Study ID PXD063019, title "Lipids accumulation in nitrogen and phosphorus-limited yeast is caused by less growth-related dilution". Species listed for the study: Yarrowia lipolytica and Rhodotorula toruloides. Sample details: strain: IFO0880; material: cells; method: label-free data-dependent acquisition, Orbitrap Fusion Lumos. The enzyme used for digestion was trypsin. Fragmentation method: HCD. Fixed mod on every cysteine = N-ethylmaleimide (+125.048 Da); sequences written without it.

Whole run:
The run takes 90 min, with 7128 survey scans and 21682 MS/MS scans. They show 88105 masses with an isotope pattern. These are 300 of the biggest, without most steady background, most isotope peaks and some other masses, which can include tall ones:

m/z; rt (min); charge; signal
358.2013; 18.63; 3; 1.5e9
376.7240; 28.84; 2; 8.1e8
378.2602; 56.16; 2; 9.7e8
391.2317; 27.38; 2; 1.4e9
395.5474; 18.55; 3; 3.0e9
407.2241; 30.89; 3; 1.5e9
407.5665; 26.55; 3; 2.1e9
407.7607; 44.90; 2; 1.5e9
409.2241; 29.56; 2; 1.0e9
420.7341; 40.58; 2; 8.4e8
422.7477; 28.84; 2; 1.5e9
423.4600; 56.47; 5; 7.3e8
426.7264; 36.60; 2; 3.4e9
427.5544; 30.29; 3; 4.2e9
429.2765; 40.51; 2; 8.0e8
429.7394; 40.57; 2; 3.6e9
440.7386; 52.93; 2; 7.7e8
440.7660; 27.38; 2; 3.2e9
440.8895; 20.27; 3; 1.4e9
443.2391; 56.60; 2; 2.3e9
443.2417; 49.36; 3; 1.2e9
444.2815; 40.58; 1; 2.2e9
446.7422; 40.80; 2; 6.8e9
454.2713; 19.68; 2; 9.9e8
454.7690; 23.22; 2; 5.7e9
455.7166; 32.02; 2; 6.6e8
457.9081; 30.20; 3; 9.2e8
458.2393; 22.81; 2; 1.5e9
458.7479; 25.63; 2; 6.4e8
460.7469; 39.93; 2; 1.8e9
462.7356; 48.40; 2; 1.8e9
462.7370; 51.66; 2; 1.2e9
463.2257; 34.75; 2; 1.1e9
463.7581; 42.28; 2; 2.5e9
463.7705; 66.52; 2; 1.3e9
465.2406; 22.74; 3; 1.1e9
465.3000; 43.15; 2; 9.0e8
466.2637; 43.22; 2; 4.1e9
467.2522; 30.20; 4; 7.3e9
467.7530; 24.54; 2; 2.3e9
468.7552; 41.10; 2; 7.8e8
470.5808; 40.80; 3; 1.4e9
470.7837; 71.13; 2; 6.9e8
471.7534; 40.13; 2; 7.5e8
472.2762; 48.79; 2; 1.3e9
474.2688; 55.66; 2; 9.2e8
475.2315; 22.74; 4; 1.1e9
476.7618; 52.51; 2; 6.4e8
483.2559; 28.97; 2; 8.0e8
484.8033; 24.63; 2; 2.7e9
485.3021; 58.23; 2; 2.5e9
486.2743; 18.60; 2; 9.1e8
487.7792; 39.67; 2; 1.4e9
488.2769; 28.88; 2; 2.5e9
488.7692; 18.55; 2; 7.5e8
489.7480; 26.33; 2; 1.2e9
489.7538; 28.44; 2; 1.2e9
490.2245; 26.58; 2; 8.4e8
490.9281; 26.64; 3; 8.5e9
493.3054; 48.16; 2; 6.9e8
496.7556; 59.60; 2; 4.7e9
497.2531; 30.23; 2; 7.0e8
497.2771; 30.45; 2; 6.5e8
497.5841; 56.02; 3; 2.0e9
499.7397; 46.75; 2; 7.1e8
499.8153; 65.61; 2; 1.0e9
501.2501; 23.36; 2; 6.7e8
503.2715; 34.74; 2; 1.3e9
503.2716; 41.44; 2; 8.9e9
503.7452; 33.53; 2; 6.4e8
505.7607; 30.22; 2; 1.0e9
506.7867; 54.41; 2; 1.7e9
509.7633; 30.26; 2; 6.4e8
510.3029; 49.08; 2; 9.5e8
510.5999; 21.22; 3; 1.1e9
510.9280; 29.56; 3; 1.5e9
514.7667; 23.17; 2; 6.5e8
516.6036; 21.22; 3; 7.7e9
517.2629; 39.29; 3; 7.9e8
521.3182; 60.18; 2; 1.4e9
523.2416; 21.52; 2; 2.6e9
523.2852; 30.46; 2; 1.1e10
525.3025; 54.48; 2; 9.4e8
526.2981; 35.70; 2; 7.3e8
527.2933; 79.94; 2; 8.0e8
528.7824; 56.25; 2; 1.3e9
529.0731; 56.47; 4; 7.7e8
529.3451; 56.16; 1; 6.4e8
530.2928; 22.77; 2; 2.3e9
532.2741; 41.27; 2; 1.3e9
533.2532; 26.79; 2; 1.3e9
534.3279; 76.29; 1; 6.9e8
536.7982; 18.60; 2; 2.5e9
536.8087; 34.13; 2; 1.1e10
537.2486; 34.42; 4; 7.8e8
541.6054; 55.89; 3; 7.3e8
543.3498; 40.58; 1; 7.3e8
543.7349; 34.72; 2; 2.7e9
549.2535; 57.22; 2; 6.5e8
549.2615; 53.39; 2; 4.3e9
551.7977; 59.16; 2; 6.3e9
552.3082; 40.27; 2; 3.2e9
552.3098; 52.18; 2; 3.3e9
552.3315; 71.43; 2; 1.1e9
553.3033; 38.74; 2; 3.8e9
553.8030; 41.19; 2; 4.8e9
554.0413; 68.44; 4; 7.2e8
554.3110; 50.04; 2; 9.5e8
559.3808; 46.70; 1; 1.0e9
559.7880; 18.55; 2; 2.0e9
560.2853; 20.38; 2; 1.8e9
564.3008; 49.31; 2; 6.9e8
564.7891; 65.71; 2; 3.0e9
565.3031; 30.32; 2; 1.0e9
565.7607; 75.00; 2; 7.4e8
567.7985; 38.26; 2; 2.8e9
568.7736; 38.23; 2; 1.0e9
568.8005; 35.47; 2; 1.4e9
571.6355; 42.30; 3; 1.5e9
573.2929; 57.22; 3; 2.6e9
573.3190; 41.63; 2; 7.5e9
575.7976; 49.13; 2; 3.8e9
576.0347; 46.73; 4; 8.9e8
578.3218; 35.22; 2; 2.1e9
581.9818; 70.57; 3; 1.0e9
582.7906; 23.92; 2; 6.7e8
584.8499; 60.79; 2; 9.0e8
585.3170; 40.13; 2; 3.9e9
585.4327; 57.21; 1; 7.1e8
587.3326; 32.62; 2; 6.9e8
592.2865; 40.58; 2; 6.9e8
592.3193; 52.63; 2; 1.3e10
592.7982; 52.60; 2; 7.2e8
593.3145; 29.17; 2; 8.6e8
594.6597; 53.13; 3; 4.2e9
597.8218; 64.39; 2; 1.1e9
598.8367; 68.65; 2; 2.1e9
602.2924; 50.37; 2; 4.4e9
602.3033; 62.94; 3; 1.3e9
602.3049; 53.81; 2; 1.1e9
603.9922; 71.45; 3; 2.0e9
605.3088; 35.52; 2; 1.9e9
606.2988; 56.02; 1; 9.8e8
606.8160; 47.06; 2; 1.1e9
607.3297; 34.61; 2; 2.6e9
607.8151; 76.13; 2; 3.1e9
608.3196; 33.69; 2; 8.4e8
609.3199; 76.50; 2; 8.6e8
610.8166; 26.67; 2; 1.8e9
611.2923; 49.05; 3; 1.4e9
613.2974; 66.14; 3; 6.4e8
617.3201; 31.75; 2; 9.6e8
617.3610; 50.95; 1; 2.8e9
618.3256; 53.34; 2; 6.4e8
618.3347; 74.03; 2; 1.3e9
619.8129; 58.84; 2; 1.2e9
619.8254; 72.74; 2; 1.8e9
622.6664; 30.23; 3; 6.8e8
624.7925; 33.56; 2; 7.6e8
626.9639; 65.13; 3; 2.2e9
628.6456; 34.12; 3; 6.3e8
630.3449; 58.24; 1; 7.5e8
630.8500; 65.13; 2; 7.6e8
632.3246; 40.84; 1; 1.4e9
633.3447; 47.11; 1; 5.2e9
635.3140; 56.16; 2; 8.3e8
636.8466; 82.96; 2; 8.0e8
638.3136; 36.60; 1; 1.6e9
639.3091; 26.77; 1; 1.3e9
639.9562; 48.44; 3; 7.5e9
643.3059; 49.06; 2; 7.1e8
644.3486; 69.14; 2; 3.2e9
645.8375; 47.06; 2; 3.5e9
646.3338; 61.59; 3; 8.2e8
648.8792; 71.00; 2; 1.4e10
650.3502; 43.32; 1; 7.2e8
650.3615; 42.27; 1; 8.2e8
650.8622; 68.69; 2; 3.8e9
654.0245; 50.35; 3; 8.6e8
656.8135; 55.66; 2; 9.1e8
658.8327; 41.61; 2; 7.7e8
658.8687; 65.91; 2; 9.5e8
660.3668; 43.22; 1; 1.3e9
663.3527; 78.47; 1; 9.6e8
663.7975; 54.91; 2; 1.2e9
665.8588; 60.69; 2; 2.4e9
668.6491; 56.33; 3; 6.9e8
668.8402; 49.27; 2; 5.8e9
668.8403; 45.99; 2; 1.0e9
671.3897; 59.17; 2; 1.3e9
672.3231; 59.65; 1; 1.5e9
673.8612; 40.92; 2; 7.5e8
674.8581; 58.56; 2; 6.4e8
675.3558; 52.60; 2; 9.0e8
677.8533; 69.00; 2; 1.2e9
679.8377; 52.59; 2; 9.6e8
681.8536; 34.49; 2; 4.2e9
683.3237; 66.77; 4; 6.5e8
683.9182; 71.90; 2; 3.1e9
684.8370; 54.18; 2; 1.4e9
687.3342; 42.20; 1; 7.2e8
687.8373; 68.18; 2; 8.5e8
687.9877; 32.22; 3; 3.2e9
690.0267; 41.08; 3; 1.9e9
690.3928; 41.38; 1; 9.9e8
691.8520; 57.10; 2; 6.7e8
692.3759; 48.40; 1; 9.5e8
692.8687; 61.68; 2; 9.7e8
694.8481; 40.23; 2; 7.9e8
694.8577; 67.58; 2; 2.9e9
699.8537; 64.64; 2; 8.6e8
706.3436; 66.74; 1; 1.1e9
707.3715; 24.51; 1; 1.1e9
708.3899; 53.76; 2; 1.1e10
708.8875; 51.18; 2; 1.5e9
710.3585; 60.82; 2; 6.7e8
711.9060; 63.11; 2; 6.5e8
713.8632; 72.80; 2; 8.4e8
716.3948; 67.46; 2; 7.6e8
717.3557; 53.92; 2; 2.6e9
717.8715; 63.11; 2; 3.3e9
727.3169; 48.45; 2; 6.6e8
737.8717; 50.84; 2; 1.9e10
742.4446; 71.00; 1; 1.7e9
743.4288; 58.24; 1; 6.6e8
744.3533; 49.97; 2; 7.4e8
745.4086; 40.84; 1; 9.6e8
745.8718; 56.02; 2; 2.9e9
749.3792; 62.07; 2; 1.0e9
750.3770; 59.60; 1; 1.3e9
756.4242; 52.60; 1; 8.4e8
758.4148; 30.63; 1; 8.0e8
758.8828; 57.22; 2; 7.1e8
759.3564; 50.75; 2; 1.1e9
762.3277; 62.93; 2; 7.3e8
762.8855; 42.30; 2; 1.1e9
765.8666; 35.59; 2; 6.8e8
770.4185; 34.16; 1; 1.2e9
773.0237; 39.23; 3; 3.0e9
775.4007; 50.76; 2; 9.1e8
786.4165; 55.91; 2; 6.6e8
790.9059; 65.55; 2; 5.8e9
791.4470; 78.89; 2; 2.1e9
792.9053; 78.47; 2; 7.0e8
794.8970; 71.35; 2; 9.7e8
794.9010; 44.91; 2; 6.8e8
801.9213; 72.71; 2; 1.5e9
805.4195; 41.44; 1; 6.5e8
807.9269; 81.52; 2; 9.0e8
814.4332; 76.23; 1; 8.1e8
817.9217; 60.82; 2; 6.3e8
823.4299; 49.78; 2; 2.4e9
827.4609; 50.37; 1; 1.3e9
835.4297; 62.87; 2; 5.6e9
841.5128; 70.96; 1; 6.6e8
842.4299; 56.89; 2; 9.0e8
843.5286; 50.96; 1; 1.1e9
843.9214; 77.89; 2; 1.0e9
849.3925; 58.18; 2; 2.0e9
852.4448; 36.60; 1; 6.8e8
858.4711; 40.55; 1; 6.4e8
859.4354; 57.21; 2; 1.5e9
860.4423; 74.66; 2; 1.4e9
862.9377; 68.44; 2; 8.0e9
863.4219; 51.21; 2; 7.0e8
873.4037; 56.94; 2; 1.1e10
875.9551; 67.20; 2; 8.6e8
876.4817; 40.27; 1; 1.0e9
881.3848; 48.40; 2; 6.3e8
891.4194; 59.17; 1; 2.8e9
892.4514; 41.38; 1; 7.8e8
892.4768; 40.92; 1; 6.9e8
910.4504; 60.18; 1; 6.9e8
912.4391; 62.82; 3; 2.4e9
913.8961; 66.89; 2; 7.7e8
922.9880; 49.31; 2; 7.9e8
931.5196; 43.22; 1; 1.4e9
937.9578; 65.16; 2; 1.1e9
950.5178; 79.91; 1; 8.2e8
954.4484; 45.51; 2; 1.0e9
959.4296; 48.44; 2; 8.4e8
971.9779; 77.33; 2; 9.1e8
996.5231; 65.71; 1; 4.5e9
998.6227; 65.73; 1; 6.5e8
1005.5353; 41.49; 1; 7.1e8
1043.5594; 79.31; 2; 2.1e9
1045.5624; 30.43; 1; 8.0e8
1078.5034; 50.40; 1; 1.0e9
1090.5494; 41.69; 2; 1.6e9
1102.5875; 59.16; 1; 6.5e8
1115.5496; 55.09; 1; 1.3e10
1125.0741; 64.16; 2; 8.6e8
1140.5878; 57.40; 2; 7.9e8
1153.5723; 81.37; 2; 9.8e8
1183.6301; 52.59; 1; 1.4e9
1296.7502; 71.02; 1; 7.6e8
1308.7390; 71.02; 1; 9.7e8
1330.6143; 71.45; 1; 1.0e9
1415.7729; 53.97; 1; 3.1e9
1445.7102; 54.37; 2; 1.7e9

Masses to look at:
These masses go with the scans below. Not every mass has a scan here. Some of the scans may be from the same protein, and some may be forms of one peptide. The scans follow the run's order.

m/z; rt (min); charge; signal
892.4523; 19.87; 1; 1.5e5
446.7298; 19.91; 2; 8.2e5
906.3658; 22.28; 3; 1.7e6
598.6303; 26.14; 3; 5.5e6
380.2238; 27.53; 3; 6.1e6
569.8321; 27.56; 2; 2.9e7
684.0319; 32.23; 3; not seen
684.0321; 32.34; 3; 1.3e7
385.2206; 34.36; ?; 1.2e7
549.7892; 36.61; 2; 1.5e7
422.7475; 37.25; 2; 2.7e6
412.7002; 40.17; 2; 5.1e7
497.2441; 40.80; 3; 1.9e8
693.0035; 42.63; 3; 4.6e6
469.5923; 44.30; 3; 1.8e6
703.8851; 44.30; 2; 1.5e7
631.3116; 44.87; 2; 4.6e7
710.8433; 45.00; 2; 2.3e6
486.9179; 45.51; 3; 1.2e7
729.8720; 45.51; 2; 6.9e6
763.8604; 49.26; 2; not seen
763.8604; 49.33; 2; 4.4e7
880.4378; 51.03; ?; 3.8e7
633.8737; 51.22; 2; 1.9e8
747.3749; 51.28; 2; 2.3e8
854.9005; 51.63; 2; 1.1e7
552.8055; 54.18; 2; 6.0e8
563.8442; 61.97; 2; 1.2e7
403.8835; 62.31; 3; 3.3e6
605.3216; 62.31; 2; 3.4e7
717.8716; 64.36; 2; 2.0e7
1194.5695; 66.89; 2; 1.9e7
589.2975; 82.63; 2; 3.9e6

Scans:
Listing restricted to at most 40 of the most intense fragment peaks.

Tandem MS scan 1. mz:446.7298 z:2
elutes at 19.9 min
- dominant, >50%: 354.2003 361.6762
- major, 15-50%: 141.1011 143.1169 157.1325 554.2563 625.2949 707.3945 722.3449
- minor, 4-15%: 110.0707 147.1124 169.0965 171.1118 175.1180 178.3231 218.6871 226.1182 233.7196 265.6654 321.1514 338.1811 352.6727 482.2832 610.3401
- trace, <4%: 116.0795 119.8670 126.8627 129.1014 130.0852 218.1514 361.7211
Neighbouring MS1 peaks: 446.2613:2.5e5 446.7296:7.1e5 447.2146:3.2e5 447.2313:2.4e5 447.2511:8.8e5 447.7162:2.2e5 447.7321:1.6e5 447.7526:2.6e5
Peak identities:
- y1, 175.1180
- y2, 338.1811
- y4, 554.2563
- y5, 625.2949
- y6, 722.3449
- y6^2+, 361.6762
- b2, 171.1118
- y2-NH3, 321.1514
- y6-H2O^2+, 352.6727
- a2, 143.1169
- int PA-CO, 141.1011
- int PA, 169.0965
Plausible peptides:
1) AVPASEYR	85%
2) something else	15%
Protein: Midasin (FGENESH: predicted gene_6.433, A0A0K3CGH4)

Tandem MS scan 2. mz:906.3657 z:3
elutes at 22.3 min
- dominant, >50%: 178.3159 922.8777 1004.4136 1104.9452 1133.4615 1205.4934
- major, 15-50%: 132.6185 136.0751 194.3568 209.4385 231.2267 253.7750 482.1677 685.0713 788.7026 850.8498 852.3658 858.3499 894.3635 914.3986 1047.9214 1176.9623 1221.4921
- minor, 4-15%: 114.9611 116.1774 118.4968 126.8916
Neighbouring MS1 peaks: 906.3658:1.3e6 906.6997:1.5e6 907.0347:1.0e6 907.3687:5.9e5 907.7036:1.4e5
Peak identities: none
Plausible peptides: unidentified

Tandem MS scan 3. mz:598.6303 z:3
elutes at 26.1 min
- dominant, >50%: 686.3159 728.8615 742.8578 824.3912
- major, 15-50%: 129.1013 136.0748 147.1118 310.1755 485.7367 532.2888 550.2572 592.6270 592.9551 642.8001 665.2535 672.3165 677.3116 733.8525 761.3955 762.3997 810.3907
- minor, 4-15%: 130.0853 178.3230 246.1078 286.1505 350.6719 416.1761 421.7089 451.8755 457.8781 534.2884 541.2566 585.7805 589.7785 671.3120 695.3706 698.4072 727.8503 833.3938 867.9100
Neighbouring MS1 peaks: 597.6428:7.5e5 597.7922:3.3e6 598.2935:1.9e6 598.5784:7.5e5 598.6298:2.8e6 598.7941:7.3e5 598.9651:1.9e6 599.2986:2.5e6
Peak identities:
- y1, 147.1118
- y2, 310.1755
- y6, 695.3706
- b4^2+, 286.1505
- b5^2+, 350.6719
- b7^2+, 421.7089
- b8^2+, 485.7367
- b9^2+, 550.2572
- b10^2+, 585.7805
- b11^2+, 642.8001
- b12^2+, 686.3159
- b13^2+, 742.8578
- b14^2+, 824.3912
- y1-H2O, 129.1013
- y1-NH3, 130.0853
- y14-H2O^2+, 810.3907
- b9-H2O^2+, 541.2566
- b12-H2O^2+, 677.3116
- b13-H2O^2+, 733.8525
- parent-H2O^3+, 592.6270
- parent-NH3^3+, 592.9551
- imm. Y, 136.0748
Plausible peptides:
1) RREEEAAQEANSLYK	99%
Protein: Midasin (FGENESH: predicted gene_6.433, A0A0K3CGH4)

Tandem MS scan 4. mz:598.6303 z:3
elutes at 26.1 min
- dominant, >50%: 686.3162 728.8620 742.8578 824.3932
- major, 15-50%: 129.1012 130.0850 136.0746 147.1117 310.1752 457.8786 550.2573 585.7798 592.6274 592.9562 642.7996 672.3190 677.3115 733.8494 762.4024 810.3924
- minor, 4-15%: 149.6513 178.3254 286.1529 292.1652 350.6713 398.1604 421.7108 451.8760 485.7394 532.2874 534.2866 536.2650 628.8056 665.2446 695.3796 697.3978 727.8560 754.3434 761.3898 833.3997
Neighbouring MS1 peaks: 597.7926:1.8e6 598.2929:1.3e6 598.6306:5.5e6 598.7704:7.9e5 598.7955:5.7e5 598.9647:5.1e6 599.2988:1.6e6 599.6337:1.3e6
Same precursor as scan 3 and at about the same time. Recurring here: scan 3's b10^2+, b11^2+, b12^2+, b13^2+, b14^2+, y1, y2 and y6.
Peak identities:
- y1, 147.1117
- y2, 310.1752
- y6, 695.3796
- b4^2+, 286.1529
- b5^2+, 350.6713
- b7^2+, 421.7108
- b8^2+, 485.7394
- b9^2+, 550.2573
- b10^2+, 585.7798
- b11^2+, 642.7996
- b12^2+, 686.3162
- b13^2+, 742.8578
- b14^2+, 824.3932
- y1-H2O, 129.1012
- y1-NH3, 130.0850
- y2-H2O, 292.1652
- y14-H2O^2+, 810.3924
- b6-NH3, 754.3434
- b12-H2O^2+, 677.3115
- b13-H2O^2+, 733.8494
- parent-H2O^3+, 592.6274
- parent-NH3^3+, 592.9562
- imm. Y, 136.0746
Plausible peptides:
1) RREEEAAQEANSLYK	99%
Protein: Midasin (FGENESH: predicted gene_6.433, A0A0K3CGH4)

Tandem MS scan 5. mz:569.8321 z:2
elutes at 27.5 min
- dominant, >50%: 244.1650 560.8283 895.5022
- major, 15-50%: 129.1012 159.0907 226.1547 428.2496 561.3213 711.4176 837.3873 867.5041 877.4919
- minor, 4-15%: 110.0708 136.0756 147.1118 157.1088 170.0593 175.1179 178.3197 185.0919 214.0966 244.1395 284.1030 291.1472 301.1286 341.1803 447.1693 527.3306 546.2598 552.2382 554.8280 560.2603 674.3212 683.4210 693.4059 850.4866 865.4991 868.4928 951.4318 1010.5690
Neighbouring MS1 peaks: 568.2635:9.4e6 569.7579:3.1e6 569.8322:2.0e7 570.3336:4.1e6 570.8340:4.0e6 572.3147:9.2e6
Peak identities:
- y1, 147.1118
- y2, 244.1650
- y4, 428.2496
- b5, 527.3306
- b7, 711.4176
- b9, 895.5022
- y1-H2O, 129.1012
- y2-H2O, 226.1547
- y7-H2O^2+, 341.1803
- b7-H2O, 693.4059
- b9-H2O, 877.4919
- a7, 683.4210
- a9, 867.5041
- parent-H2O^2+, 560.8283
- parent-NH3^2+, 561.3213
- int SP, 185.0919
Plausible peptides:
1) RIGISPSPSPK	90%
Protein: Midasin (FGENESH: predicted gene_6.433, A0A0K3CGH4)

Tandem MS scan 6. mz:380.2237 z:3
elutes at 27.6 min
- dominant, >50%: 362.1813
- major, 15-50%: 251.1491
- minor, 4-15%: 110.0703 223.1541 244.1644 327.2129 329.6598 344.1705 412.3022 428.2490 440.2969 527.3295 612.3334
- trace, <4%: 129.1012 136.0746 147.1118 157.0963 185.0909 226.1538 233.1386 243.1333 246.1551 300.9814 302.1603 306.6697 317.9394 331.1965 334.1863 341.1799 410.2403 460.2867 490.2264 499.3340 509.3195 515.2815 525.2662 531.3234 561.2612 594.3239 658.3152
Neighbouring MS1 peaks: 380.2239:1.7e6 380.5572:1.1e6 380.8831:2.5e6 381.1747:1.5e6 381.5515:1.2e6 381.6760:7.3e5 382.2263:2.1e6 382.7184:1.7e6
Same neutral mass as scan 5, in a different charge state and at about the same time. Recurring here: scan 5's b5, y1, y2 and y4.
Peak identities:
- y1, 147.1118
- y2, 244.1644
- y3, 331.1965
- y4, 428.2490
- y5, 515.2815
- y6, 612.3334
- y6^2+, 306.6697
- b3, 327.2129
- b4, 440.2969
- b5, 527.3295
- y1-H2O, 129.1012
- y2-H2O, 226.1538
- y3-H2O^2+, 157.0963
- y4-H2O, 410.2403
- y6-H2O, 594.3239
- y7-H2O^2+, 341.1799
- b5-H2O, 509.3195
- a4, 412.3022
- a5, 499.3340
Plausible peptides:
1) RIGISPSPSPK	99%
Protein: Midasin (FGENESH: predicted gene_6.433, A0A0K3CGH4)

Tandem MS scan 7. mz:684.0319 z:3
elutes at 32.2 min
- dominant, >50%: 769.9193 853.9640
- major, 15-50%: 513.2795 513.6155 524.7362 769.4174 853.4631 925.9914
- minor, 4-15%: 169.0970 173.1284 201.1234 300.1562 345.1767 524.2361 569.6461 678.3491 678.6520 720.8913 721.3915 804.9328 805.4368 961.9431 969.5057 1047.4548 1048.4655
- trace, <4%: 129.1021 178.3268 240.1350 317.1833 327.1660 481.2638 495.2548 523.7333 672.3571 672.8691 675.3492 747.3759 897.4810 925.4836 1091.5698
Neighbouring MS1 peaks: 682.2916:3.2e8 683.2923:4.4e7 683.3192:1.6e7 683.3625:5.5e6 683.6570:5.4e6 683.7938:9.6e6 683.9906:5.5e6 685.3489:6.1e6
Peak identities:
- y13^2+, 672.3571
- y14^2+, 720.8913
- y15^2+, 769.4174
- y16^2+, 804.9328
- y17^2+, 853.4631
- y19^2+, 925.4836
- b2, 201.1234
- b4, 345.1767
- b3-H2O, 240.1350
- b4-H2O, 327.1660
- b6-H2O, 495.2548
- a2, 173.1284
- a4, 317.1833
- parent-NH3^3+, 678.3491
- y14^2+ iso1, 721.3915
Plausible peptides:
1) LSGSPAPPPRPPPPSGSPAQR	90%
Protein: BY PROTMAP: gi|342320542|gb|EGU12482.1| Parotid hormone [Rhodotorula glutinis ATCC 204091] (FGENESH: predicted gene_7.101, A0A0K3CH55)

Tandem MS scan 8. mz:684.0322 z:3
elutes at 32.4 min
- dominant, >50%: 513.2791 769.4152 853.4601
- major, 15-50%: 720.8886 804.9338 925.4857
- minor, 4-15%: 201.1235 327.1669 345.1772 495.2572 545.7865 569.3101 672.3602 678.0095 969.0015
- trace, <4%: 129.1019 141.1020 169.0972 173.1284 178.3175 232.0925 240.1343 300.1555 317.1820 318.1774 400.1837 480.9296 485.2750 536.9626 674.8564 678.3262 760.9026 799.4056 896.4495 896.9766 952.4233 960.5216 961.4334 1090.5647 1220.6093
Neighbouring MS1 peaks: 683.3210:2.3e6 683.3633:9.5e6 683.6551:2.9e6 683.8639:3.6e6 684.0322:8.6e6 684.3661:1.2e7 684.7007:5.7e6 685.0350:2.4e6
The same precursor as scan 7 and at about the same time. The peaks in common include scan 7's b2, b4, y13^2+, y14^2+, y15^2+, y16^2+, y17^2+ and y19^2+.
Peak identities:
- y8, 799.4056
- y11, 1090.5647
- y11^2+, 545.7865
- y13^2+, 672.3602
- y14^2+, 720.8886
- y15^2+, 769.4152
- y16^2+, 804.9338
- y17^2+, 853.4601
- y18^2+, 896.9766
- y19^2+, 925.4857
- y20^2+, 969.0015
- b2, 201.1235
- b4, 345.1772
- b10, 960.5216
- y15-NH3^2+, 760.9026
- b3-H2O, 240.1343
- b4-H2O, 327.1669
- b6-H2O, 495.2572
- b12-NH3^2+, 569.3101
- a2, 173.1284
- a4, 317.1820
- int PA-CO, 141.1020
- int PA, 169.0972
- int SGS, 232.0925
Plausible peptides:
1) LSGSPAPPPRPPPPSGSPAQR	99%
Protein: BY PROTMAP: gi|342320542|gb|EGU12482.1| Parotid hormone [Rhodotorula glutinis ATCC 204091] (FGENESH: predicted gene_7.101, A0A0K3CH55)

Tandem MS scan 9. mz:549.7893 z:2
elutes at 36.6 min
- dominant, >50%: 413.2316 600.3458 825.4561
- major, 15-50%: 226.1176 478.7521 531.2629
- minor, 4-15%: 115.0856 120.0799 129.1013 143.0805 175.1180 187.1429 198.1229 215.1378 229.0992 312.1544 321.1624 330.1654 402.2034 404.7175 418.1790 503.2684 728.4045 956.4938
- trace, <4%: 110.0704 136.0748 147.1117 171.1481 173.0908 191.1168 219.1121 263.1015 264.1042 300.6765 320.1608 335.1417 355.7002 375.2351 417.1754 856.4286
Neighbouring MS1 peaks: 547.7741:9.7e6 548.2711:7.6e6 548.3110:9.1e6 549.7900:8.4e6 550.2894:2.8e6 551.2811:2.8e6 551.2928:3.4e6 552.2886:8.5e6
Peak identities:
- y1, 175.1180
- y3, 375.2351
- y5, 600.3458
- y5^2+, 300.6765
- y6, 728.4045
- y7, 825.4561
- y7^2+, 413.2316
- y8, 956.4938
- y8^2+, 478.7521
- b2, 143.0805
- y6-H2O^2+, 355.7002
- y7-NH3^2+, 404.7175
- a2, 115.0856
- int PQ-CO, 198.1229
- int PQ, 226.1176
- int MP, 229.0992
Plausible peptides:
1) AAMPQPQSLR	99%
Protein: Midasin (FGENESH: predicted gene_6.433, A0A0K3CGH4)

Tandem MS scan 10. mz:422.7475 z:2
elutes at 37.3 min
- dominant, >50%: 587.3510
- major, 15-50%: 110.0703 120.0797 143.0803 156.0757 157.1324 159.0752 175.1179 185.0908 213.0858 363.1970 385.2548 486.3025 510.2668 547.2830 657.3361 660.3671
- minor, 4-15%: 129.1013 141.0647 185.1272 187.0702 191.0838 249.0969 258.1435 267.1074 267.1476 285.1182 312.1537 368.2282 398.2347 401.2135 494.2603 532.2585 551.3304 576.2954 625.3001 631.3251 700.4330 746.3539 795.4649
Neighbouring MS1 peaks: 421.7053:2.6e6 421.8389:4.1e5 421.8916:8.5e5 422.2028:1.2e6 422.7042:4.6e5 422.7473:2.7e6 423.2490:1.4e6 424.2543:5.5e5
Peak identities:
- y1, 175.1179
- y4, 486.3025
- y5, 587.3510
- b2, 159.0752
- b3, 258.1435
- b2-H2O, 141.0647
Plausible peptides:
1) ASVTLPTR	50%
2) something else	50%
Protein: a variant or close relative of Midasin (FGENESH: predicted gene_6.433, A0A0K3CGH4), if the peptide is right

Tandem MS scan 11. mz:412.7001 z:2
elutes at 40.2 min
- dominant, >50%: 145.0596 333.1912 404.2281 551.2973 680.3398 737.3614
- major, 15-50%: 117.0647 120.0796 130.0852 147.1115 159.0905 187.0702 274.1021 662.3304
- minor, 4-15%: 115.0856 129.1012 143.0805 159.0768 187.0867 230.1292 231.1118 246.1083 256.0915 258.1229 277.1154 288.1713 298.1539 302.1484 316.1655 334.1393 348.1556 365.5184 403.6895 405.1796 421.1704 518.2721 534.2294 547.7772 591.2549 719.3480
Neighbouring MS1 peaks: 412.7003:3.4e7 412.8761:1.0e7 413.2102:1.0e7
Peak identities:
- y1, 147.1115
- y2, 333.1912
- y3, 404.2281
- y4, 551.2973
- y5, 680.3398
- y6, 737.3614
- b2, 145.0596
- b3, 274.1021
- b4, 421.1704
- y1-H2O, 129.1012
- y1-NH3, 130.0852
- y2-NH3, 316.1655
- y5-H2O, 662.3304
- y6-H2O, 719.3480
- b3-H2O, 256.0915
- a2, 117.0647
- a3, 246.1083
- parent-H2O^2+, 403.6895
- int GE-CO, 159.0768
- int GE, 187.0702
- int AW-CO, 230.1292
- int AW, 258.1229
- int EF, 277.1154
- int GEF, 334.1393
- int EFA, 348.1556
- int EFAW, 534.2294
- imm. F, 120.0796
- imm. W, 159.0905
Plausible peptides:
1) SGEFAWK	99%
Protein: Midasin (FGENESH: predicted gene_6.433, A0A0K3CGH4)

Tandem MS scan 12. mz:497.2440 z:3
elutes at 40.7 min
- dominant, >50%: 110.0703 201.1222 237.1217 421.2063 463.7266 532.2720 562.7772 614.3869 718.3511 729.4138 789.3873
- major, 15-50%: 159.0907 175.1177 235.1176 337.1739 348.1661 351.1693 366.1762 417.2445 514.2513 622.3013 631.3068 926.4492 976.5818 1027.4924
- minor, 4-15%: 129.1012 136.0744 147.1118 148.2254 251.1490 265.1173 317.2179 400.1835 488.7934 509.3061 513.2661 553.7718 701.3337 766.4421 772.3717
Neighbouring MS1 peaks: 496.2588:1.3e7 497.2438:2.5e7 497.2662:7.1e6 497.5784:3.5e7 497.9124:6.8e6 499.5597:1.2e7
Peak identities:
- y1, 175.1177
- y3, 417.2445
- y4, 532.2720
- y5, 718.3511
- y6, 789.3873
- y7, 926.4492
- y7^2+, 463.7266
- y8, 1027.4924
- y8^2+, 514.2513
- y9^2+, 562.7772
- y10^2+, 631.3068
- y10^3+, 421.2063
- b3, 366.1762
- b6, 701.3337
- b6^2+, 351.1693
- b7, 772.3717
- y9-H2O^2+, 553.7718
- y10-H2O^2+, 622.3013
- b3-H2O, 348.1661
- a2, 201.1222
- int HP, 235.1176
- int IH, 251.1490
- imm. H, 110.0703
- imm. W, 159.0907
Plausible peptides:
1) DIHPTHAWDIER	99%
Protein: Proteophosphoglycan 5 (AAT19DRAFT_12216, A0A2T0AFM0)

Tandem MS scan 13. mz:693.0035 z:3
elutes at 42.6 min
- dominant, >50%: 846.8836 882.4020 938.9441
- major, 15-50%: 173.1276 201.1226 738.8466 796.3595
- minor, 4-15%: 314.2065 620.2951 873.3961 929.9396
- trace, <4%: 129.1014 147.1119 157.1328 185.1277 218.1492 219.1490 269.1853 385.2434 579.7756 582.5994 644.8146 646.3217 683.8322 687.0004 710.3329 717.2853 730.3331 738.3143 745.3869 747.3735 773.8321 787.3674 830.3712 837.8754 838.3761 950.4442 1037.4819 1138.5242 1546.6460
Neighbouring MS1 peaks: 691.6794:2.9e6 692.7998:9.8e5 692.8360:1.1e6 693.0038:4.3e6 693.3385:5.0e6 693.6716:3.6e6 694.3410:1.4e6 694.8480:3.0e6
Peak identities:
- y1, 147.1119
- y2, 218.1492
- y7, 745.3869
- y12^2+, 644.8146
- y13^2+, 710.3329
- y14^2+, 738.8466
- y15^2+, 796.3595
- y16^2+, 846.8836
- y17^2+, 882.4020
- y18^2+, 938.9441
- b2, 201.1226
- b3, 314.2065
- b4, 385.2434
- y1-H2O, 129.1014
- y14-NH3^2+, 730.3331
- y16-H2O^2+, 837.8754
- y16-NH3^2+, 838.3761
- y17-H2O^2+, 873.3961
- y18-H2O^2+, 929.9396
- a2, 173.1276
- parent-H2O^3+, 687.0004
- int IA-CO, 157.1328
- int IA, 185.1277
Plausible peptides:
1) SLIATDGMNTGRDENGNLAK	99%
Protein: Proteophosphoglycan 5 (AAT19DRAFT_12216, A0A2T0AFM0)

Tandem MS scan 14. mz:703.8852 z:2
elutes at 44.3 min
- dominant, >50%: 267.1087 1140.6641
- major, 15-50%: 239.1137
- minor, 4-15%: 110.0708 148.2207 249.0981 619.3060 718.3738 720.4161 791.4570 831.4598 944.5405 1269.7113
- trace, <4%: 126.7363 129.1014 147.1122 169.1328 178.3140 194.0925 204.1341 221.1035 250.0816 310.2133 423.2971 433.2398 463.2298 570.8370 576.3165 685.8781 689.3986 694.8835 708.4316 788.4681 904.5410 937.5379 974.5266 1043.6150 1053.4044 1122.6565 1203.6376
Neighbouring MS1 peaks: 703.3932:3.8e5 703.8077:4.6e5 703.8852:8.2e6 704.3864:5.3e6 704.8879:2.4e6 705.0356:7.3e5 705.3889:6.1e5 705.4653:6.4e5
Peak identities:
- y1, 147.1122
- y2, 204.1341
- y5, 433.2398
- y7, 619.3060
- y8, 718.3738
- y9, 831.4598
- y10, 944.5405
- y11, 1043.6150
- y12, 1140.6641
- y12^2+, 570.8370
- y13, 1269.7113
- b2, 267.1087
- b4, 463.2298
- b5, 576.3165
- b6, 689.3986
- b7, 788.4681
- b9, 974.5266
- b12, 1203.6376
- y1-H2O, 129.1014
- y12-H2O, 1122.6565
- b2-H2O, 249.0981
- a2, 239.1137
- parent-H2O^2+, 694.8835
- int PVL, 310.2133
- int PVLL, 423.2971
- imm. H, 110.0708
Plausible peptides:
1) HEPVLLVGETGAGK	99%
Protein: Midasin (FGENESH: predicted gene_6.433, A0A0K3CGH4)

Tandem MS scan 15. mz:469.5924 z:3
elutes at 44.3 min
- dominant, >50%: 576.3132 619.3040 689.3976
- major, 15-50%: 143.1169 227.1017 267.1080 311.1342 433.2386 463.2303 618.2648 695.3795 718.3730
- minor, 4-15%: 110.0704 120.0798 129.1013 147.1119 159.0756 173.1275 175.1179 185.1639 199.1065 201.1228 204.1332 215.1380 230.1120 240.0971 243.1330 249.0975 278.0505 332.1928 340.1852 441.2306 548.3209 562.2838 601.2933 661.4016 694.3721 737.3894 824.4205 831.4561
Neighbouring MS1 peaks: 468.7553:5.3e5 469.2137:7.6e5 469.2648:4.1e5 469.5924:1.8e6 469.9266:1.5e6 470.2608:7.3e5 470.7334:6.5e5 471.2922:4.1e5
Same neutral mass as scan 14, at another charge and at about the same time. The peaks in common include that scan's b5, b6, y1, y2, y5, y7, y8 and y9.
Peak identities:
- y1, 147.1119
- y2, 204.1332
- y4, 332.1928
- y5, 433.2386
- y6, 562.2838
- y7, 619.3040
- y8, 718.3730
- y9, 831.4561
- b2, 267.1080
- b4, 463.2303
- b5, 576.3132
- b6, 689.3976
- y1-H2O, 129.1013
- y7-H2O, 601.2933
- b2-H2O, 249.0975
- a5, 548.3209
- a6, 661.4016
- int TG, 159.0756
- int EP-CO, 199.1065
- int EP, 227.1017
- int TGA, 230.1120
- imm. H, 110.0704
Plausible peptides:
1) HEPVLLVGETGAGK	99%
Protein: Midasin (FGENESH: predicted gene_6.433, A0A0K3CGH4)

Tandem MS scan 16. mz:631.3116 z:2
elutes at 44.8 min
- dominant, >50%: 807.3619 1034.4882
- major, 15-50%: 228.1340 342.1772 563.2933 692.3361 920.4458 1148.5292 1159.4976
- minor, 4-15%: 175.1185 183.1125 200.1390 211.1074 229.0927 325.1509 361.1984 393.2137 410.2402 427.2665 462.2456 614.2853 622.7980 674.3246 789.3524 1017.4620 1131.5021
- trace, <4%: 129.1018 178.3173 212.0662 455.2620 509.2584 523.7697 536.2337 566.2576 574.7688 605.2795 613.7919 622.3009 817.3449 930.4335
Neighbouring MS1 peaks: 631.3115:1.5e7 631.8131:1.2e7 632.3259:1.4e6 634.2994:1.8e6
Peak identities:
- y1, 175.1185
- y2, 361.1984
- y3, 462.2456
- y4, 563.2933
- y5, 692.3361
- y6, 807.3619
- y7, 920.4458
- y8, 1034.4882
- y9, 1148.5292
- y9^2+, 574.7688
- b2, 228.1340
- b3, 342.1772
- b4, 455.2620
- y5-H2O, 674.3246
- y6-H2O, 789.3524
- y8-NH3, 1017.4620
- y9-NH3, 1131.5021
- y9-NH3^2+, 566.2576
- b2-NH3, 211.1074
- b3-NH3, 325.1509
- a2, 200.1390
- a4, 427.2665
- parent-H2O^2+, 622.3009
- parent-NH3^2+, 622.7980
- int NN, 229.0927
Plausible peptides:
1) LNNLDETTWR	99%
Protein: RING-type E3 ubiquitin transferase (FGENESH: predicted gene_1.545, A0A0K3C4V6)

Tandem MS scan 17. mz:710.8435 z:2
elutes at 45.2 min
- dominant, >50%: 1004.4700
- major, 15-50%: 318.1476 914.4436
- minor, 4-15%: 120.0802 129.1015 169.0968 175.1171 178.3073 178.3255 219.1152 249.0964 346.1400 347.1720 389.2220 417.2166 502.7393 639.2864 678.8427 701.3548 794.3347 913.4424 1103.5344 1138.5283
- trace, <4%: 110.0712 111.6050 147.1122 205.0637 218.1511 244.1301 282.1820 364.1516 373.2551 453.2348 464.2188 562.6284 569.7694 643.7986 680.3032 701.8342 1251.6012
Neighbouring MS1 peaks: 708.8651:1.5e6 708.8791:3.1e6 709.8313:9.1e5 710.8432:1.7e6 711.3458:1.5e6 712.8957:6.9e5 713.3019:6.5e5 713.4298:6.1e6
Peak identities:
- y1, 147.1122
- y4, 464.2188
- y7, 794.3347
- y9, 1004.4700
- y9^2+, 502.7393
- y10, 1103.5344
- b3, 318.1476
- b4, 417.2166
- y1-H2O, 129.1015
- a4, 389.2220
- parent-CH4SO^2+, 678.8427
- parent-H2O^2+, 701.8342
- int GM[+15.9949], 205.0637
Plausible peptides:
1) LGM[+15.9949]VPLNSEGMEK	99%
Protein: DNA-directed RNA polymerase II subunit RPB3 (FGENESH: predicted gene_8.433, A0A0K3CJ91)

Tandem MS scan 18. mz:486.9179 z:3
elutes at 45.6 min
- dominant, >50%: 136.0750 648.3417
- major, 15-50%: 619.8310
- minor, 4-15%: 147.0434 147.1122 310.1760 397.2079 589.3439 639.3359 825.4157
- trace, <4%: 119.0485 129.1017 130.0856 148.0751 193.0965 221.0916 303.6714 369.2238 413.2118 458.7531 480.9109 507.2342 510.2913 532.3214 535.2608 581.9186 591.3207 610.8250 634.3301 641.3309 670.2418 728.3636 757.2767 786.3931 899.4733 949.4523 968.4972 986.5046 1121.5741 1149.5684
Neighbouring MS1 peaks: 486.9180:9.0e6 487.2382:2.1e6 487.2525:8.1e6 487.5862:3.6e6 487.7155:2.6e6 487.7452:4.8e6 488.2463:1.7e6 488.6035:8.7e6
Peak identities:
- y1, 147.1122
- y2, 310.1760
- y3, 397.2079
- y4, 510.2913
- y5, 641.3309
- y6, 728.3636
- y7, 825.4157
- y7^2+, 413.2118
- y10^2+, 591.3207
- y11^2+, 619.8310
- y12^2+, 648.3417
- b2, 221.0916
- b5, 535.2608
- b6, 634.3301
- b9, 949.4523
- b11, 1149.5684
- y1-H2O, 129.1017
- y1-NH3, 130.0856
- y11-H2O^2+, 610.8250
- y12-H2O^2+, 639.3359
- a2, 193.0965
- a11, 1121.5741
- parent-H2O^3+, 480.9109
- imm. Y, 136.0750
Plausible peptides:
1) YGGTRVPSMLSYK	99%
Protein: phosphoserine transaminase (FGENESH: predicted gene_7.280, A0A0K3CE89)

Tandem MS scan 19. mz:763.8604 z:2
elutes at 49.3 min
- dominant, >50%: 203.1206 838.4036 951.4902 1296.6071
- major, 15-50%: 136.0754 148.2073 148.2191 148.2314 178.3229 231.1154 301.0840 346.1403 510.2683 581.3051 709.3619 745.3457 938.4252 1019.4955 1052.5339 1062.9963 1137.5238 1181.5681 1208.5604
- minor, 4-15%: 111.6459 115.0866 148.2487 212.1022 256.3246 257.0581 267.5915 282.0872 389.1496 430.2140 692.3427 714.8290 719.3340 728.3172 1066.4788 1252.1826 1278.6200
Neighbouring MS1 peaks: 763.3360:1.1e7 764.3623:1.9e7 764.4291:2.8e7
Peak identities:
- y4, 510.2683
- y5, 581.3051
- y6, 709.3619
- y7, 838.4036
- y8, 951.4902
- y9, 1052.5339
- y10, 1181.5681
- y11, 1296.6071
- b2, 231.1154
- b3, 346.1403
- y6-NH3, 692.3427
- a2, 203.1206
- imm. Y, 136.0754
Plausible peptides:
1) MVDETLEQAYATR	99%
Protein: Golgi SNAP receptor complex member 1 (FGENESH: predicted gene_17.81, A0A0K3CRN2)

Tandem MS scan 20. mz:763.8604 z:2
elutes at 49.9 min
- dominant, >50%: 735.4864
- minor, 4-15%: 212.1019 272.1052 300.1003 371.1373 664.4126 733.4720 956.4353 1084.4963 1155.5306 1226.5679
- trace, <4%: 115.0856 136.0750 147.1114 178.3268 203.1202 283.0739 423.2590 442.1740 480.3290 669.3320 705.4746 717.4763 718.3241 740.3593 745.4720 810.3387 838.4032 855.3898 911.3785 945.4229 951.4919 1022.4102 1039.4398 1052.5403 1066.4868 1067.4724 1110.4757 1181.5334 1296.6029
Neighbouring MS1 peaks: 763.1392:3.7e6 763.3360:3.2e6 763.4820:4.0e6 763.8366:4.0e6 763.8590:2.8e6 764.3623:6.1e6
The same precursor as scan 19. The peaks in common include that scan's y7, y8, y9 and y11.
Peak identities:
- y7, 838.4032
- y8, 951.4919
- y9, 1052.5403
- y11, 1296.6029
- a2, 203.1202
- imm. Y, 136.0750
Plausible peptides:
1) MVDETLEQAYATR	90%
Protein: Golgi SNAP receptor complex member 1 (FGENESH: predicted gene_17.81, A0A0K3CRN2)

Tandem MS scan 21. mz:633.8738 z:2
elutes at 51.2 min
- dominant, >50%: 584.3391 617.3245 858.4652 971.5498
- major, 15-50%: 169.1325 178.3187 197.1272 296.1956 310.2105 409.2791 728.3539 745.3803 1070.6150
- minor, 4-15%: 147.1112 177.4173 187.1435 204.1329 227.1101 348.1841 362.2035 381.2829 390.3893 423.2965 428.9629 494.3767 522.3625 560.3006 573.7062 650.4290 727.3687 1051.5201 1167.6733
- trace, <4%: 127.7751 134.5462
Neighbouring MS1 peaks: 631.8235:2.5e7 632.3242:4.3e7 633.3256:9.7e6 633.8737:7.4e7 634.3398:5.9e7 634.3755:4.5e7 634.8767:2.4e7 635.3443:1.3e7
Peak identities:
- y1, 147.1112
- y2, 204.1329
- y4, 362.2035
- y6, 560.3006
- y7, 617.3245
- y8, 745.3803
- y9, 858.4652
- y10, 971.5498
- y11, 1070.6150
- y12, 1167.6733
- y12^2+, 584.3391
- b2, 197.1272
- b3, 296.1956
- b4, 409.2791
- b5, 522.3625
- b6, 650.4290
- y8-H2O, 727.3687
- y8-NH3, 728.3539
- a2, 169.1325
- a4, 381.2829
- int PVL, 310.2105
- int PVLI, 423.2965
Plausible peptides:
1) VPVLIQGPTSAGK	99%
Protein: Midasin (FGENESH: predicted gene_6.433, A0A0K3CGH4)

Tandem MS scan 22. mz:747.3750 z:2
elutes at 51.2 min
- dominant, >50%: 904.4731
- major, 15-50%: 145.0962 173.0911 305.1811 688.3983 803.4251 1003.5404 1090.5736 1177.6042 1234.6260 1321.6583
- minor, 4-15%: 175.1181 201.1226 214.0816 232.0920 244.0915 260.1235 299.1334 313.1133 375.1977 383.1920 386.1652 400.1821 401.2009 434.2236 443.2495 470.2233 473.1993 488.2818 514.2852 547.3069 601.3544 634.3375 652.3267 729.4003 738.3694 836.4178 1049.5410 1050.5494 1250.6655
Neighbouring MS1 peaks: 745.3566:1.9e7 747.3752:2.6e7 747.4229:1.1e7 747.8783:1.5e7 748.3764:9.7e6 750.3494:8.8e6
Peak identities:
- y1, 175.1181
- y3, 375.1977
- y4, 488.2818
- y6, 688.3983
- y7, 803.4251
- y8, 904.4731
- y9, 1003.5404
- y10, 1090.5736
- y11, 1177.6042
- y12, 1234.6260
- y13, 1321.6583
- b2, 173.0911
- b3, 260.1235
- y13-H2O^2+, 652.3267
- b4-H2O, 299.1334
- b5-H2O, 386.1652
- b6-H2O, 473.1993
- a2, 145.0962
- parent-H2O^2+, 738.3694
- int VT, 201.1226
- int SGS-H2O, 214.0816
- int SGS, 232.0920
Plausible peptides:
1) TASGSSVTDSLLAER	99%
Protein: Golgi SNAP receptor complex member 1 (FGENESH: predicted gene_17.81, A0A0K3CRN2)

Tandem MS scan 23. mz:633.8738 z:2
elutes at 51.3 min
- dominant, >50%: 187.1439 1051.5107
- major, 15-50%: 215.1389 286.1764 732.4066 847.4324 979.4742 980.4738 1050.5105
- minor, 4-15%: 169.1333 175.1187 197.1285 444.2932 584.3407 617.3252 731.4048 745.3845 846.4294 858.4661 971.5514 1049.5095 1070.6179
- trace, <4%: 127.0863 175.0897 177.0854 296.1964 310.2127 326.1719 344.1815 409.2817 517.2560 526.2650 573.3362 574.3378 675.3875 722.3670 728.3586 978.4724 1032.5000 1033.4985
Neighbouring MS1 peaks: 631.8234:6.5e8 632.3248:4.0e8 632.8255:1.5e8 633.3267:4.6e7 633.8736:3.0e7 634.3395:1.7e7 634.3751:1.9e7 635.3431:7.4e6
The same precursor as scan 21 and at about the same time. The peaks in common include scan 21's b3, b4, y7, y8, y9, y10, y11 and y12^2+.
Peak identities:
- y7, 617.3252
- y8, 745.3845
- y9, 858.4661
- y10, 971.5514
- y11, 1070.6179
- y12^2+, 584.3407
- b2, 197.1285
- b3, 296.1964
- b4, 409.2817
- y8-NH3, 728.3586
- a2, 169.1333
Plausible peptides:
1) VPVLIQGPTSAGK	90%
Protein: Midasin (FGENESH: predicted gene_6.433, A0A0K3CGH4)

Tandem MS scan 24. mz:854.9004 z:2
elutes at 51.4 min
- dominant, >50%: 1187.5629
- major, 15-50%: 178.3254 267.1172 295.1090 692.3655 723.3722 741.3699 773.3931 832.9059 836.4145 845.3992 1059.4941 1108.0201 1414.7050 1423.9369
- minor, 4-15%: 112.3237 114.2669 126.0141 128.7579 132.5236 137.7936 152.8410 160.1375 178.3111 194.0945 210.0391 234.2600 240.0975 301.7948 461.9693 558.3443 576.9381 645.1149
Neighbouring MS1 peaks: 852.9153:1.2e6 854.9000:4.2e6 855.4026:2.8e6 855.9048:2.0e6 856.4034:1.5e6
Peak identities:
- y6, 558.3443
- y10, 1059.4941
- y12, 1187.5629
- y15, 1414.7050
- b2, 295.1090
- a2, 267.1172
Plausible peptides:
1) MYGGIGAEEQDGGVGLR	90%
Protein: Midasin (FGENESH: predicted gene_6.433, A0A0K3CGH4)

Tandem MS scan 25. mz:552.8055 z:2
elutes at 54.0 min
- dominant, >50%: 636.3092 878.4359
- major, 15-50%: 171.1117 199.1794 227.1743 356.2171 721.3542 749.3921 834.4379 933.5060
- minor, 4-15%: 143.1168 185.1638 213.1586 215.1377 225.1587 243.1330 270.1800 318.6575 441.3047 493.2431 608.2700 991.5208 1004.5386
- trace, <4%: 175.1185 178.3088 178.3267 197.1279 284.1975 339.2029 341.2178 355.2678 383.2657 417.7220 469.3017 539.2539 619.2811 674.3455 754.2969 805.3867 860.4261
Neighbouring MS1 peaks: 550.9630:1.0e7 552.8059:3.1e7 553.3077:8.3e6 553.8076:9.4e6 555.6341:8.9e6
Peak identities:
- y1, 175.1185
- y4, 539.2539
- y5, 636.3092
- y5^2+, 318.6575
- y6, 749.3921
- y7, 878.4359
- y8, 991.5208
- b2, 227.1743
- b3, 356.2171
- b4, 469.3017
- y5-NH3, 619.2811
- y7-H2O, 860.4261
- a2, 199.1794
- a4, 441.3047
- int LE-CO, 215.1377
- int LE, 243.1330
Plausible peptides:
1) LLEIPSNYR	99%
Protein: phosphoserine transaminase (FGENESH: predicted gene_7.280, A0A0K3CE89)

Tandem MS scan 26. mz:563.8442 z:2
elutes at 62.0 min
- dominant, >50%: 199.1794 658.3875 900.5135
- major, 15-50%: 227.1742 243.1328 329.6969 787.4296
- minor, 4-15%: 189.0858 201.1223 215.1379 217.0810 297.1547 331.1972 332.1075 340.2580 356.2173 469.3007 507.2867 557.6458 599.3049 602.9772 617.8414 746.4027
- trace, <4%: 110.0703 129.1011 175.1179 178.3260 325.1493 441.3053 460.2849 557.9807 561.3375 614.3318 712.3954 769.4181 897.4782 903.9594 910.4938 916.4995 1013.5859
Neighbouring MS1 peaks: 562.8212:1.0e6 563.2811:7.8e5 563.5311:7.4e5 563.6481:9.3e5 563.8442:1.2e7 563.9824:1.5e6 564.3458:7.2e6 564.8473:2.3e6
Peak identities:
- y1, 175.1179
- y4, 460.2849
- y5, 561.3375
- y6, 658.3875
- y6^2+, 329.6969
- y7, 787.4296
- y8, 900.5135
- y9, 1013.5859
- b2, 227.1742
- b3, 340.2580
- b4, 469.3007
- y7-H2O, 769.4181
- a2, 199.1794
- a4, 441.3053
- int TL, 215.1379
- int LE, 243.1328
- int ILE, 356.2173
Plausible peptides:
1) LILEPTLATR	99%
Protein: Midasin (FGENESH: predicted gene_6.433, A0A0K3CGH4)

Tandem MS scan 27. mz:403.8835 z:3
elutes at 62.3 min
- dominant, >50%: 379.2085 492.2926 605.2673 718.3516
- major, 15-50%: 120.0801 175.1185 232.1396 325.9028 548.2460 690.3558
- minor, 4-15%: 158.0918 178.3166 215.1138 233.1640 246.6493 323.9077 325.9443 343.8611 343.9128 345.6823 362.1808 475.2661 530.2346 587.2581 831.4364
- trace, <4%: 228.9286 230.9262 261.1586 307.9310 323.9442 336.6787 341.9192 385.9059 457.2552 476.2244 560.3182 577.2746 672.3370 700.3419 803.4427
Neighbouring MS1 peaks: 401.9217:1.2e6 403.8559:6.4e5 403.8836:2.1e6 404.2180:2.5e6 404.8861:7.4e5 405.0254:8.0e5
Peak identities:
- y1, 175.1185
- y2, 232.1396
- y3, 379.2085
- y4, 492.2926
- y4^2+, 246.6493
- b4, 548.2460
- b5, 605.2673
- b6, 718.3516
- b7, 831.4364
- y1-NH3, 158.0918
- y2-NH3, 215.1138
- y3-NH3, 362.1808
- y4-NH3, 475.2661
- b4-H2O, 530.2346
- b5-H2O, 587.2581
- b6-H2O, 700.3419
- a5, 577.2746
- a6, 690.3558
- a7, 803.4427
- int LF-CO, 233.1640
- int LF, 261.1586
- int RFDG, 476.2244
- imm. F, 120.0801
Plausible peptides:
1) Q[+0.9840]RFDGILFGR	98%
Protein: Ribosomal protein L5 domain-containing protein (AAT19DRAFT_16754, A0A2T0A4C1)

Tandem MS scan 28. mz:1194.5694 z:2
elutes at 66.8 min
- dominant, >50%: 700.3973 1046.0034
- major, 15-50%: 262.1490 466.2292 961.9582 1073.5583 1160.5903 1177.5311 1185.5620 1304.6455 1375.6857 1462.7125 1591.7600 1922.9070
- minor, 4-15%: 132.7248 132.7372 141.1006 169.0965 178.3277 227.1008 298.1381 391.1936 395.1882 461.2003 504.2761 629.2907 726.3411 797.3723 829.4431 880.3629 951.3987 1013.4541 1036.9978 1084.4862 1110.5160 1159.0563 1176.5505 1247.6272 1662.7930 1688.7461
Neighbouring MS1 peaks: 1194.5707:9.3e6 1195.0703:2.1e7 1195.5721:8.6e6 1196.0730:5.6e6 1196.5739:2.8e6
Peak identities:
- y2, 262.1490
- y3, 391.1936
- y4, 504.2761
- y6, 700.3973
- y7, 829.4431
- y9, 1073.5583
- y10, 1160.5903
- y11, 1247.6272
- y12, 1304.6455
- y13, 1375.6857
- y14, 1462.7125
- y15, 1591.7600
- y16, 1662.7930
- y18, 1922.9070
- y18^2+, 961.9582
- y20^2+, 1046.0034
- y21^2+, 1110.5160
- y22^2+, 1159.0563
- b2, 169.0965
- b3, 298.1381
- b4, 395.1882
- b5, 466.2292
- b7, 726.3411
- b8, 797.3723
- b10, 1013.4541
- b11, 1084.4862
- b17, 1688.7461
- y20-H2O^2+, 1036.9978
- a2, 141.1006
- parent-H2O^2+, 1185.5620
- int PE, 227.1008
- int PYAE, 461.2003
- int PAPYAE, 629.2907
Plausible peptides:
1) APEPAPYAESAGSSPFEPVIESR	99%
Protein: BY PROTMAP: gi|342320542|gb|EGU12482.1| Parotid hormone [Rhodotorula glutinis ATCC 204091] (FGENESH: predicted gene_7.101, A0A0K3CH55)

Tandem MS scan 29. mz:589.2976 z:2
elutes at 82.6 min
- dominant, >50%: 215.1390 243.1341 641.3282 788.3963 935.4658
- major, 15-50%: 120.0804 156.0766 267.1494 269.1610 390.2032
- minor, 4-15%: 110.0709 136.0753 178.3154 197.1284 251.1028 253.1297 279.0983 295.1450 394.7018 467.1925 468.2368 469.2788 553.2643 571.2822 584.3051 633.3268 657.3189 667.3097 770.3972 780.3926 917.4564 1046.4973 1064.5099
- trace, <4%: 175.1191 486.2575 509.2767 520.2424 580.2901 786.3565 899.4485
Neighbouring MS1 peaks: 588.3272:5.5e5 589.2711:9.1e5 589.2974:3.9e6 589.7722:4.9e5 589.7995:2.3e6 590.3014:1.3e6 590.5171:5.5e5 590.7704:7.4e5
Peak identities:
- y1, 156.0766
- y2, 269.1610
- y4, 469.2788
- y5, 584.3051
- y6, 641.3282
- y7, 788.3963
- y7^2+, 394.7018
- y8, 935.4658
- y8^2+, 468.2368
- y9, 1064.5099
- b2, 243.1341
- b3, 390.2032
- y8-H2O, 917.4564
- y9-H2O, 1046.4973
- a2, 215.1390
- parent-H2O^2+, 580.2901
- int FF-CO, 267.1494
- int FF, 295.1450
- int FFGD, 467.1925
- imm. H, 110.0709
- imm. F, 120.0804
Plausible peptides:
1) LEFFGDSLLH	99%
Protein: Proteophosphoglycan 5 (AAT19DRAFT_12216, A0A2T0AFM0)

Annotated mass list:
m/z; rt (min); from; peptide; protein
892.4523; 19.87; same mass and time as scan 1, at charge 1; AVPASEYR; Midasin (A0A0K3CGH4)
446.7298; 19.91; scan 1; AVPASEYR; Midasin (A0A0K3CGH4)
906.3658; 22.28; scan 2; no label; -
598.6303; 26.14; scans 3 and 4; RREEEAAQEANSLYK; Midasin (A0A0K3CGH4)
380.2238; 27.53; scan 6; RIGISPSPSPK; Midasin (A0A0K3CGH4)
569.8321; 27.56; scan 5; RIGISPSPSPK; Midasin (A0A0K3CGH4)
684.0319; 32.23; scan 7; LSGSPAPPPRPPPPSGSPAQR; BY PROTMAP: gi|342320542|gb|EGU12482.1| Parotid hormone [Rhodotorula glutinis ATCC 204091] (A0A0K3CH55)
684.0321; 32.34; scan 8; LSGSPAPPPRPPPPSGSPAQR; BY PROTMAP: gi|342320542|gb|EGU12482.1| Parotid hormone [Rhodotorula glutinis ATCC 204091] (A0A0K3CH55)
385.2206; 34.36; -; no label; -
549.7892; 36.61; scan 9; AAMPQPQSLR; Midasin (A0A0K3CGH4)
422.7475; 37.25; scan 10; ASVTLPTR (uncertain); a variant or close relative of Midasin (A0A0K3CGH4), if the peptide is right
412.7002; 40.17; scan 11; SGEFAWK; Midasin (A0A0K3CGH4)
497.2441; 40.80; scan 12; DIHPTHAWDIER; Proteophosphoglycan 5 (A0A2T0AFM0)
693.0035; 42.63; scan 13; SLIATDGMNTGRDENGNLAK; Proteophosphoglycan 5 (A0A2T0AFM0)
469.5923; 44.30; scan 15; HEPVLLVGETGAGK; Midasin (A0A0K3CGH4)
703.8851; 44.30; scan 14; HEPVLLVGETGAGK; Midasin (A0A0K3CGH4)
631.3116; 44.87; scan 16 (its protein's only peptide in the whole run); LNNLDETTWR; RING-type E3 ubiquitin transferase (A0A0K3C4V6) (rests on one peptide)
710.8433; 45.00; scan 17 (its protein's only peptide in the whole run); LGM[+15.9949]VPLNSEGMEK; DNA-directed RNA polymerase II subunit RPB3 (A0A0K3CJ91) (rests on one peptide)
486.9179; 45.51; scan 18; YGGTRVPSMLSYK; phosphoserine transaminase (A0A0K3CE89)
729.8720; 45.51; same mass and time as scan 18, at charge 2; YGGTRVPSMLSYK; phosphoserine transaminase (A0A0K3CE89)
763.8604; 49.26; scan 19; MVDETLEQAYATR; Golgi SNAP receptor complex member 1 (A0A0K3CRN2)
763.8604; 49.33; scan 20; MVDETLEQAYATR; Golgi SNAP receptor complex member 1 (A0A0K3CRN2)
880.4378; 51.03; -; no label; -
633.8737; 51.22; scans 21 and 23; VPVLIQGPTSAGK; Midasin (A0A0K3CGH4)
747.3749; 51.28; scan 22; TASGSSVTDSLLAER; Golgi SNAP receptor complex member 1 (A0A0K3CRN2)
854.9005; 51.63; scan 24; MYGGIGAEEQDGGVGLR; Midasin (A0A0K3CGH4)
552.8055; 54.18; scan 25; LLEIPSNYR; phosphoserine transaminase (A0A0K3CE89)
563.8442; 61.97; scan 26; LILEPTLATR; Midasin (A0A0K3CGH4)
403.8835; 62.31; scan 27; Q[+0.9840]RFDGILFGR; Ribosomal protein L5 domain-containing protein (A0A2T0A4C1)
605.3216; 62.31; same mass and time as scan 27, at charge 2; Q[+0.9840]RFDGILFGR; Ribosomal protein L5 domain-containing protein (A0A2T0A4C1)
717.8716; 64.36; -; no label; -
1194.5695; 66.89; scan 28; APEPAPYAESAGSSPFEPVIESR; BY PROTMAP: gi|342320542|gb|EGU12482.1| Parotid hormone [Rhodotorula glutinis ATCC 204091] (A0A0K3CH55)
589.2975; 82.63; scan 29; LEFFGDSLLH; Proteophosphoglycan 5 (A0A2T0AFM0)

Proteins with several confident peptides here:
- Scans 1, 3, 4, 5, 6, 9, 11, 14, 15, 21, 23, 24 and 26: 9 peptides of Midasin (FGENESH: predicted gene_6.433, A0A0K3CGH4). These scans cover residues 615-631, 1347-1359, 1638-1651, 2083-2089, 3465-3479, 4020-4030, 4247-4256, 4980-4987 and 5068-5077 of its 5355 residues. Scan 10 may belong here too.
- Scans 7, 8 and 28: 2 peptides of BY PROTMAP: gi|342320542|gb|EGU12482.1| Parotid hormone [Rhodotorula glutinis ATCC 204091] (FGENESH: predicted gene_7.101, A0A0K3CH55). These scans cover residues 649-669 and 999-1021 of its 1363 residues.
- Scans 12, 13 and 29: 3 peptides of Proteophosphoglycan 5 (AAT19DRAFT_12216, A0A2T0AFM0). These scans cover residues 75-84, 222-241 and 246-257 of its 299 residues.
- Scans 18 and 25: 2 peptides of phosphoserine transaminase (FGENESH: predicted gene_7.280, A0A0K3CE89). These scans cover residues 71-79 and 263-275 of its 420 residues.
- Scans 19, 20 and 22: 2 peptides of Golgi SNAP receptor complex member 1 (FGENESH: predicted gene_17.81, A0A0K3CRN2). These scans cover residues 130-144 and 153-165 of its 227 residues.